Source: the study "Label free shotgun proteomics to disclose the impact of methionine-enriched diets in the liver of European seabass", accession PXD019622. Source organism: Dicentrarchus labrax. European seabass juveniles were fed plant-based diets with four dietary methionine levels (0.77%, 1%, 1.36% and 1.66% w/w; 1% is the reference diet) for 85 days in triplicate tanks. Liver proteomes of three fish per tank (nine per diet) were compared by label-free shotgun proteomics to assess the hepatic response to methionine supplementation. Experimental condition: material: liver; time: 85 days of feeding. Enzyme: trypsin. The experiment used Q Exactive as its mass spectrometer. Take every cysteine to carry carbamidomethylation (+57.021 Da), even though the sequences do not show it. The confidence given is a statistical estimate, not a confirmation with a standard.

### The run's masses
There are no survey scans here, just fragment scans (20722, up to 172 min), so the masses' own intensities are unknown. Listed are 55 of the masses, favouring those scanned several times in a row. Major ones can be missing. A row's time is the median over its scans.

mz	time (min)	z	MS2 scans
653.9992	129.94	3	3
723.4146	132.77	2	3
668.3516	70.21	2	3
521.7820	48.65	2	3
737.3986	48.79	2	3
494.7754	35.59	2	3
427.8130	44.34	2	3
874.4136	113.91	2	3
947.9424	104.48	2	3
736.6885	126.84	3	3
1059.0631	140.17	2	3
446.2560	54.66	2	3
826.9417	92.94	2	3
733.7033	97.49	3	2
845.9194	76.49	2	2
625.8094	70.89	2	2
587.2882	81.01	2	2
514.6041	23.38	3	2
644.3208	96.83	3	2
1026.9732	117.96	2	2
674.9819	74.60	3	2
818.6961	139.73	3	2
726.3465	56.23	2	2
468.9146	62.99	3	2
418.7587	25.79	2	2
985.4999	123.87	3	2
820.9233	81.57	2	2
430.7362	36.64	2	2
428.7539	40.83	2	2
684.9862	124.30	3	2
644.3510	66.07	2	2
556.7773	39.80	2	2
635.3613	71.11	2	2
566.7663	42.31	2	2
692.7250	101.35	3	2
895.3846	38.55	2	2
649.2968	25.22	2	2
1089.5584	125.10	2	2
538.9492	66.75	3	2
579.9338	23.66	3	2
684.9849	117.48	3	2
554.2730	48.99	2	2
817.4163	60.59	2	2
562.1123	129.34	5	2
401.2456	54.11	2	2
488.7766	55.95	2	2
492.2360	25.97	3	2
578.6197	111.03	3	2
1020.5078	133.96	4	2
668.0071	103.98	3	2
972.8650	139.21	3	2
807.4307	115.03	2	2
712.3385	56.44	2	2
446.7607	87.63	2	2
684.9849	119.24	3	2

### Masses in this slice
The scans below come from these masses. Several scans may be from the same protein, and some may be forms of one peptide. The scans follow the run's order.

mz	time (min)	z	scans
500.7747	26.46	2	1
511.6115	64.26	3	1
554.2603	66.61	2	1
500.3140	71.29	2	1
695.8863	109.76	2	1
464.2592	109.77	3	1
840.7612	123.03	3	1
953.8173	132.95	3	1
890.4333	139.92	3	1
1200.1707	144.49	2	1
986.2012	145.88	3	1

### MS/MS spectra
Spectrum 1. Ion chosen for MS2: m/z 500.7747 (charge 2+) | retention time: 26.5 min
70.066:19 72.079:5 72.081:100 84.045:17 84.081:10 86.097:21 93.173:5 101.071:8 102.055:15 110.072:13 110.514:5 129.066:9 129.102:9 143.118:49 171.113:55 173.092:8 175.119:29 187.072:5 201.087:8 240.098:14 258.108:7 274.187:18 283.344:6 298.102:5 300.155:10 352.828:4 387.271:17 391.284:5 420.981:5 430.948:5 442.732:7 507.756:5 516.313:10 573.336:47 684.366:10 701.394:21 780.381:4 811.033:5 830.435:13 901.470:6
Peak annotations:
175.119	y1
274.187	y2
387.271	y3
516.313	y4
573.336	y5
701.394	y6
830.435	y7
901.470	y8
171.113	b2
300.155	b3
684.366	y6-NH3
143.118	a2
173.092	internal AE-CO
187.072	internal GE
201.087	internal AE
240.098	internal EQ-H2O
258.108	internal EQ
72.081	Imm-V
84.045	Imm-E-H2O
86.097	Imm-L/I
101.071	Imm-Q
102.055	Imm-E
Matches:
- VAEQGELVR	99%
Protein: Bifunctional glutamate/proline--tRNA ligase (eprs1, A0A8C4NRT5)

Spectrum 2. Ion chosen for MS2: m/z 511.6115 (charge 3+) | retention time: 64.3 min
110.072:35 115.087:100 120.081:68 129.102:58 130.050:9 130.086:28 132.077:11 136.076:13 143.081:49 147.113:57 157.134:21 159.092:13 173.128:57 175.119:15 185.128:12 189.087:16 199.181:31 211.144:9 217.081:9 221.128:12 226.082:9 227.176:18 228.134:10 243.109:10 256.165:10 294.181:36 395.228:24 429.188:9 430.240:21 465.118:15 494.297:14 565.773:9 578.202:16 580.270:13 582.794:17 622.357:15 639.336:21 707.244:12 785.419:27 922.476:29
Peak annotations:
147.113	y1
294.181	y2
395.228	y3
494.297	y4
622.357	y5
785.419	y6
922.476	y7
582.794	y9++
639.336	y10++
143.081	b2
256.165	b3
129.102	y1-H2O
130.086	y1-NH3
115.087	a2
157.134	internal AL-CO
185.128	internal AL
199.181	internal LL-CO
227.176	internal LL
228.134	internal LN
243.109	internal NQ
429.188	internal QHY
110.072	Imm-H
120.081	Imm-F
136.076	Imm-Y
Matches:
- AALLNQHYQVTFK	99%
Protein: Bifunctional glutamate/proline--tRNA ligase (eprs1, A0A8C4NRT5)

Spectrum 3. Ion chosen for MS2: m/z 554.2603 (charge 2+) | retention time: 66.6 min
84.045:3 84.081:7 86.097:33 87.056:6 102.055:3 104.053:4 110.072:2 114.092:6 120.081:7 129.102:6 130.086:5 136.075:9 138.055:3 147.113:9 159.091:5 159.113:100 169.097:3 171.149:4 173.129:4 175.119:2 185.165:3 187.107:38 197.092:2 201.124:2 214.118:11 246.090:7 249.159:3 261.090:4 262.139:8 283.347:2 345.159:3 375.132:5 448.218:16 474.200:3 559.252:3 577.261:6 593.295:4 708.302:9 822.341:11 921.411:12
Peak annotations:
147.113	y1
262.139	y2
448.218	y3
577.261	y4
708.302	y5
822.341	y6
921.411	y7
187.107	b2
129.102	y1-H2O
130.086	y1-NH3
559.252	y4-H2O
169.097	b2-H2O
159.113	a2
214.118	internal VN
246.090	internal NM
261.090	internal ME
345.159	internal VNM
375.132	internal NME
474.200	internal VNME
84.045	Imm-E-H2O
84.081	Imm-K-NH3
87.056	Imm-N
102.055	Imm-E
104.053	Imm-M
159.091	Imm-W
Matches:
- SVVNMEWDK	99%
Protein: Bifunctional glutamate/proline--tRNA ligase (eprs1, A0A8C4NRT5)

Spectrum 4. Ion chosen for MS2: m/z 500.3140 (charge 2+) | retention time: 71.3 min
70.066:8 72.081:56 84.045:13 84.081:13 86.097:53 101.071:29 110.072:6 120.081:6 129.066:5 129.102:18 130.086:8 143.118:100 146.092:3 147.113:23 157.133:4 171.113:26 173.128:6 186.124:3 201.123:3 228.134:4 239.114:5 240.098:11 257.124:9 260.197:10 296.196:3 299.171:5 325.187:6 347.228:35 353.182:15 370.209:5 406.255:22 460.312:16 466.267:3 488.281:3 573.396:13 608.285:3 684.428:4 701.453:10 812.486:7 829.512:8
Peak annotations:
147.113	y1
260.197	y2
347.228	y3
460.312	y4
573.396	y5
701.453	y6
829.512	y7
171.113	b2
299.171	b3
129.102	y1-H2O
130.086	y1-NH3
684.428	y6-NH3
812.486	y7-NH3
406.255	y7-H2O++
143.118	a2
173.128	internal LS-CO
201.123	internal LS
228.134	internal VQ
257.124	internal QQ
370.209	internal QQL
72.081	Imm-V
84.045	Imm-Q-NH3
84.081	Imm-K-NH3
86.097	Imm-L/I
101.071	Imm-Q
Matches:
- AVQQLLSLK	99%
Protein: Bifunctional glutamate/proline--tRNA ligase (eprs1, A0A8C4NRT5)

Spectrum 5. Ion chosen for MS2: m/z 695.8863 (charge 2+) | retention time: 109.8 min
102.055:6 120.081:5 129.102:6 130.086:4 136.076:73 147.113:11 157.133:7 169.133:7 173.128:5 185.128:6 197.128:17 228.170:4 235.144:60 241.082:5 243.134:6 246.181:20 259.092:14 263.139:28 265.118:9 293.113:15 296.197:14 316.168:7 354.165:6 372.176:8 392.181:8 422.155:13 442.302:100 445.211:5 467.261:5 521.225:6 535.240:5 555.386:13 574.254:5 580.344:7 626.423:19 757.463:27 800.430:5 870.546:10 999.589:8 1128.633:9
Peak annotations:
147.113	y1
246.181	y2
442.302	y4
555.386	y5
626.423	y6
757.463	y7
870.546	y8
999.589	y9
1128.633	y10
263.139	b2
392.181	b3
521.225	b4
129.102	y1-H2O
130.086	y1-NH3
228.170	y2-H2O
235.144	a2
157.133	internal AI-CO
169.133	internal PV-CO
185.128	internal AI
197.128	internal PV
241.082	internal EE-H2O
243.134	internal EL
259.092	internal EE
265.118	internal YE-CO
293.113	internal YE
296.197	internal PVV
316.168	internal LMA
354.165	internal EEL-H2O
372.176	internal EEL
422.155	internal YEE
445.211	internal ELMA
535.240	internal YEEL
102.055	Imm-E
136.076	Imm-Y
Matches:
- VYEELMAIPVVK	99%
Protein: Bifunctional glutamate/proline--tRNA ligase (eprs1, A0A8C4NRT5)

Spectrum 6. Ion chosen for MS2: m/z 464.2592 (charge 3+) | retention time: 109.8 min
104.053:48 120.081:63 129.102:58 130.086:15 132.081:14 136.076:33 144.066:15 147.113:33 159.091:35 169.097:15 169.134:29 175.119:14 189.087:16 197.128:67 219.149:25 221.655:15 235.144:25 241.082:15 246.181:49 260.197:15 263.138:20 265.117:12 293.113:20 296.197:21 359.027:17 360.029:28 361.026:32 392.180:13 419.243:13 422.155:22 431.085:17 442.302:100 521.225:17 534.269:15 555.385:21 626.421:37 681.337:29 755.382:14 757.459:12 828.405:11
Same neutral mass as scan 5, at another charge and at about the same time. Shared peaks include scan 5's b3, b4, y1, y2, y4, y5, y6 and y7.
Peak annotations:
147.113	y1
246.181	y2
442.302	y4
221.655	y4++
555.385	y5
626.421	y6
757.459	y7
263.138	b2
392.180	b3
521.225	b4
129.102	y1-H2O
130.086	y1-NH3
235.144	a2
169.134	internal PV-CO
197.128	internal PV
265.117	internal YE-CO
293.113	internal YE
296.197	internal PVV
422.155	internal YEE
104.053	Imm-M
136.076	Imm-Y
Matches:
- VYEELMAIPVVK	99%
Protein: Bifunctional glutamate/proline--tRNA ligase (eprs1, A0A8C4NRT5)

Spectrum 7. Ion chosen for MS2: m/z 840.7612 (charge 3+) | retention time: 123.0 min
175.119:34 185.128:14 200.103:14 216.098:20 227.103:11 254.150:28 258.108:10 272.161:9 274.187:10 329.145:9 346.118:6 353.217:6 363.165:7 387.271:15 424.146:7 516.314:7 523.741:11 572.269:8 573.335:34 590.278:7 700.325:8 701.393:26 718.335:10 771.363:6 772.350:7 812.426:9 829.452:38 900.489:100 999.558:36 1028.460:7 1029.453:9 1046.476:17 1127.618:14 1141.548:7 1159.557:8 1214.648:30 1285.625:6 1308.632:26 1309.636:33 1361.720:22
Peak annotations:
175.119	y1
274.187	y2
387.271	y3
516.314	y4
573.335	y5
701.393	y6
829.452	y7
900.489	y8
999.558	y9
1127.618	y10
1214.648	y11
1361.720	y12
216.098	b2
590.278	b6
718.335	b7
1046.476	b10
1159.557	b11
812.426	y7-NH3
572.269	b6-H2O
700.325	b7-H2O
771.363	b8-H2O
772.350	b8-NH3
1028.460	b10-H2O
1029.453	b10-NH3
1141.548	b11-H2O
200.103	internal QA
258.108	internal QE
329.145	internal AQE
363.165	internal FSQ
Matches:
- QSSSSLQAQELFSQVAQQGELVR	99%
Protein: Bifunctional glutamate/proline--tRNA ligase (eprs1, A0A8C4NRT5)

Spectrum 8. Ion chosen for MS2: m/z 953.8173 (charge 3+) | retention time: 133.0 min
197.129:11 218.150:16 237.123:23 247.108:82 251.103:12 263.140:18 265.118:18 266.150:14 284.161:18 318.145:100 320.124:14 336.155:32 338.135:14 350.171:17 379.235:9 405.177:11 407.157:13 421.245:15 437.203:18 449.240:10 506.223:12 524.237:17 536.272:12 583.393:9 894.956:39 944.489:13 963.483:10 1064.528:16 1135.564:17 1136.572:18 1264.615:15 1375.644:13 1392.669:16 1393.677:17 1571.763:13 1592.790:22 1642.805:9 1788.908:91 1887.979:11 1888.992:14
Peak annotations:
218.150	y2
963.483	y8
1064.528	y9
1135.564	y10
1264.615	y11
1392.669	y12
1592.790	y14
1788.908	y16
894.956	y16++
1887.979	y17
944.489	y17++
265.118	b2
336.155	b3
449.240	b4
536.272	b5
1375.644	y12-NH3
247.108	b2-H2O
318.145	b3-H2O
237.123	a2
421.245	a4
197.129	internal VP
251.103	internal SY
263.140	internal YV
266.150	internal PVS-H2O
284.161	internal PVS
320.124	internal SSY-H2O
338.135	internal SSY
350.171	internal SYV
437.203	internal SSYV
1136.572	y10 isotope
1393.677	y12 isotope
1888.992	y17 isotope
Matches:
- YTALSSSYVVPVSIQEATEEMKEVAK	99%
Protein: Bifunctional glutamate/proline--tRNA ligase (eprs1, A0A8C4NRT5)

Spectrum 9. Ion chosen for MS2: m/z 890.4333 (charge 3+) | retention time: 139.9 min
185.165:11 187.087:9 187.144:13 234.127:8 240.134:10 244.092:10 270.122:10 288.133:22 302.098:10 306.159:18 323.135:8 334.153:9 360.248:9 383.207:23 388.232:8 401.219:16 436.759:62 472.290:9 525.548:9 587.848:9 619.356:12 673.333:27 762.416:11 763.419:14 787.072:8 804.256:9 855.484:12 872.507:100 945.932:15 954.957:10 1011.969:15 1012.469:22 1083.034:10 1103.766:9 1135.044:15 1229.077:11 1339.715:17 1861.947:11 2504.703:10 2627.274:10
Peak annotations:
472.290	y4
619.356	y5
388.232	y6++
872.507	y7
436.759	y7++
673.333	y11++
1011.969	y17++
1135.044	y19++
401.219	b3
855.484	y7-NH3
945.932	y16-NH3++
383.207	b3-H2O
187.144	a2
244.092	internal DQ
270.122	internal TW-H2O
288.133	internal TW
306.159	internal WF-CO
334.153	internal WF
1012.469	y17++ isotope
Matches:
- LTWFVDQGYVDGWDDPRFPTVR	90%
Protein: Bifunctional glutamate/proline--tRNA ligase (eprs1, A0A8C4NRT5)

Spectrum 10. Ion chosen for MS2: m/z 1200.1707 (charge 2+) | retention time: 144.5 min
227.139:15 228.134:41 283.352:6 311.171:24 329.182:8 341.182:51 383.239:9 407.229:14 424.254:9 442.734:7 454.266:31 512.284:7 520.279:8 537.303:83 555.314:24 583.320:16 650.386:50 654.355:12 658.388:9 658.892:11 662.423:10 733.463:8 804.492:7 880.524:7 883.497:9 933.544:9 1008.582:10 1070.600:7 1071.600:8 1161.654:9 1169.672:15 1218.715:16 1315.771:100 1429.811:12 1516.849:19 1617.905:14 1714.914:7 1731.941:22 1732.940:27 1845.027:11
Peak annotations:
383.239	y3
512.284	y4
583.320	y5
654.355	y6
880.524	y8
1008.582	y10
1218.715	y12
1315.771	y13
658.388	y13++
1429.811	y14
1516.849	y15
1617.905	y16
1731.941	y17
1845.027	y18
227.139	b2
341.182	b3
454.266	b4
555.314	b5
883.497	b8
933.544	y9-H2O
1714.914	y17-NH3
537.303	b5-H2O
650.386	b6-H2O
228.134	internal LN
311.171	internal NLT-H2O
329.182	internal NLT
658.892	y13++ isotope
1732.940	y17 isotope
Matches:
- [+42.0106]-ALNLTINTSNPPLGALLAAEHVK	99%
Protein: Bifunctional glutamate/proline--tRNA ligase (eprs1, A0A8C4NRT5)

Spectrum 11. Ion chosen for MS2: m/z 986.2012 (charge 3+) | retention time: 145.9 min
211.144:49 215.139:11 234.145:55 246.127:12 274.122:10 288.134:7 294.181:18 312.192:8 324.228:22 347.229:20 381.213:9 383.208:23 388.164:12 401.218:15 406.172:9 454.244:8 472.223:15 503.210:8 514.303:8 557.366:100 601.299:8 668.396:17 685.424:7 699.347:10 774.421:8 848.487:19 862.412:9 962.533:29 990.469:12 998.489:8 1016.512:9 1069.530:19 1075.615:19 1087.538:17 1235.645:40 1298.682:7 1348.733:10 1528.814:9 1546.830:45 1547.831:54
Peak annotations:
234.145	y2
347.229	y3
557.366	y5
685.424	y6
848.487	y7
962.533	y8
1075.615	y9
1235.645	y10
1348.733	y11
1546.830	y13
215.139	b2
401.218	b3
514.303	b4
1016.512	b9
1087.538	b10
668.396	y6-NH3
1528.814	y13-H2O
383.208	b3-H2O
998.489	b9-H2O
1069.530	b10-H2O
211.144	internal PL
246.127	internal IC-CO
274.122	internal IC
288.134	internal TW
294.181	internal LPT-H2O
312.192	internal LPT
324.228	internal PLL
388.164	internal CIN
406.172	internal NYQ
472.223	internal PTIC
699.347	internal PTICIN
1547.831	y13 isotope
Matches:
- ITWLAETNSAPLLPTICINYQPLISK	99%
Protein: Bifunctional glutamate/proline--tRNA ligase (eprs1, A0A8C4NRT5)

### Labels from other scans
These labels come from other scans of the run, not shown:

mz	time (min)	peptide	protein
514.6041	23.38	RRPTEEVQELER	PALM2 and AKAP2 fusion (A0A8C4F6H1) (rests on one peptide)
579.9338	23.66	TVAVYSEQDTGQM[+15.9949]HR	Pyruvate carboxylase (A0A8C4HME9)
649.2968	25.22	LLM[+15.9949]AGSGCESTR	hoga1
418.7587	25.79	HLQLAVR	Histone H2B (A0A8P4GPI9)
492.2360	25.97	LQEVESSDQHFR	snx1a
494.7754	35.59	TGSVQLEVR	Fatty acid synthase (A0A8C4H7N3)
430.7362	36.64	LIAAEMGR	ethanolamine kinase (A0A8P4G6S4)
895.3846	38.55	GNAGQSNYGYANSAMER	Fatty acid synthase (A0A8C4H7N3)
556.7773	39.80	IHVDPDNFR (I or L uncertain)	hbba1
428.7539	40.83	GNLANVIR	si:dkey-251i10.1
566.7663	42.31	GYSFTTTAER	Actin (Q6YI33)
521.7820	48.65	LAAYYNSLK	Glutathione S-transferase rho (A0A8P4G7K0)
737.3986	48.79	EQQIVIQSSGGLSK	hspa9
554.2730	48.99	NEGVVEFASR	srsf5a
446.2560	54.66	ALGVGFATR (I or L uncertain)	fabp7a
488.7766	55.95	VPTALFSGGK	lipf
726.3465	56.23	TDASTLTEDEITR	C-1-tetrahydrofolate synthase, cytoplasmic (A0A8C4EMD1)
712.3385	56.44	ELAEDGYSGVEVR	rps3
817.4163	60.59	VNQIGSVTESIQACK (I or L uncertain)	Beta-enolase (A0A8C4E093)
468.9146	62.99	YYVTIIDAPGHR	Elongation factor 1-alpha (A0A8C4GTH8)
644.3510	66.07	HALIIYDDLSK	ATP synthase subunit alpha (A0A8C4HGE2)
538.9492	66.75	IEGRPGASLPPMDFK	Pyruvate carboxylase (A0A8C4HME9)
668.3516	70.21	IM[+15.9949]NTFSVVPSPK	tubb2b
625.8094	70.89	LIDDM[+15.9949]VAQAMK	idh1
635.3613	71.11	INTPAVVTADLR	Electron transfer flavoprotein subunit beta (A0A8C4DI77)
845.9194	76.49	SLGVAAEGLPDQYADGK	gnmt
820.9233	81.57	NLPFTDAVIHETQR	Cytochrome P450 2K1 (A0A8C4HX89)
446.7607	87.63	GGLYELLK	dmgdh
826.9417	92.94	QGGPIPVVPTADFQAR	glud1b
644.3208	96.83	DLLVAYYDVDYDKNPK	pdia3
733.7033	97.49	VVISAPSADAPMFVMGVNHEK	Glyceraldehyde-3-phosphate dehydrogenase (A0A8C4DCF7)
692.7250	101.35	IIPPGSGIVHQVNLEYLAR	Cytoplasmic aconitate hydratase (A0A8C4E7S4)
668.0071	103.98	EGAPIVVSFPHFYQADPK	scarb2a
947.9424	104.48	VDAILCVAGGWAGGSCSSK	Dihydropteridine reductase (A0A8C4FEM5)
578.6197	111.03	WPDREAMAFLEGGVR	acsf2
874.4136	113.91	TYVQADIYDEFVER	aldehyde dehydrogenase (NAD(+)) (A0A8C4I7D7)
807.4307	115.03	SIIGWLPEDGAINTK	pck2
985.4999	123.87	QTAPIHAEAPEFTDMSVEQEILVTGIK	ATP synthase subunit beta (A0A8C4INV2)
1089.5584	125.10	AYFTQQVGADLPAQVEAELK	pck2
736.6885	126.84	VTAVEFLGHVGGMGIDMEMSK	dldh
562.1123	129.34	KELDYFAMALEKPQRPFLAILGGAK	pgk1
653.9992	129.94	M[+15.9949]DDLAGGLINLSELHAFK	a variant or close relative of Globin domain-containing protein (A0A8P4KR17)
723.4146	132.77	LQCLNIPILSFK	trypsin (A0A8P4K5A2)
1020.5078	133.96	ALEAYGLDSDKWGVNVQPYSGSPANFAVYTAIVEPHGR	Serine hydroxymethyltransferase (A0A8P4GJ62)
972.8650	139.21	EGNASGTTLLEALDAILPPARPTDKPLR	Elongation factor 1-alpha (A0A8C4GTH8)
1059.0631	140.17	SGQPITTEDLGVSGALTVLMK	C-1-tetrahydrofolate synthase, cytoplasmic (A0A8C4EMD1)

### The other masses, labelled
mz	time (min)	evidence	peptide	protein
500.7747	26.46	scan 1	VAEQGELVR	eprs1
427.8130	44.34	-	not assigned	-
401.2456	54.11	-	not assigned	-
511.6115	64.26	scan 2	AALLNQHYQVTFK	eprs1
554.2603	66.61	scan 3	SVVNMEWDK	eprs1
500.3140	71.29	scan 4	AVQQLLSLK	eprs1
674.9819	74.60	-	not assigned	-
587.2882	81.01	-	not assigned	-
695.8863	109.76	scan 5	VYEELMAIPVVK	eprs1
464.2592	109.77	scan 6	VYEELMAIPVVK	eprs1
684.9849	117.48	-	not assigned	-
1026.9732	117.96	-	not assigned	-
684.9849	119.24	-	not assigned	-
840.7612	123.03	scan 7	QSSSSLQAQELFSQVAQQGELVR	eprs1
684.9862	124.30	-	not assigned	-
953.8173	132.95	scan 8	YTALSSSYVVPVSIQEATEEMKEVAK	eprs1
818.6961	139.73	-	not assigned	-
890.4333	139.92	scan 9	LTWFVDQGYVDGWDDPRFPTVR	eprs1
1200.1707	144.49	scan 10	[+42.0106]-ALNLTINTSNPPLGALLAAEHVK	eprs1
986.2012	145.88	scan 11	ITWLAETNSAPLLPTICINYQPLISK	eprs1

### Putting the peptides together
- Scans 1, 2, 3, 4, 5, 6, 7, 8, 9, 10 and 11: 10 peptides of Bifunctional glutamate/proline--tRNA ligase (eprs1, A0A8C4NRT5). These scans cover residues 2-24, 215-227, 436-457, 481-489, 512-537, 612-637, 791-799, 1006-1014, 1069-1091 and 1371-1382 of its 1687 residues.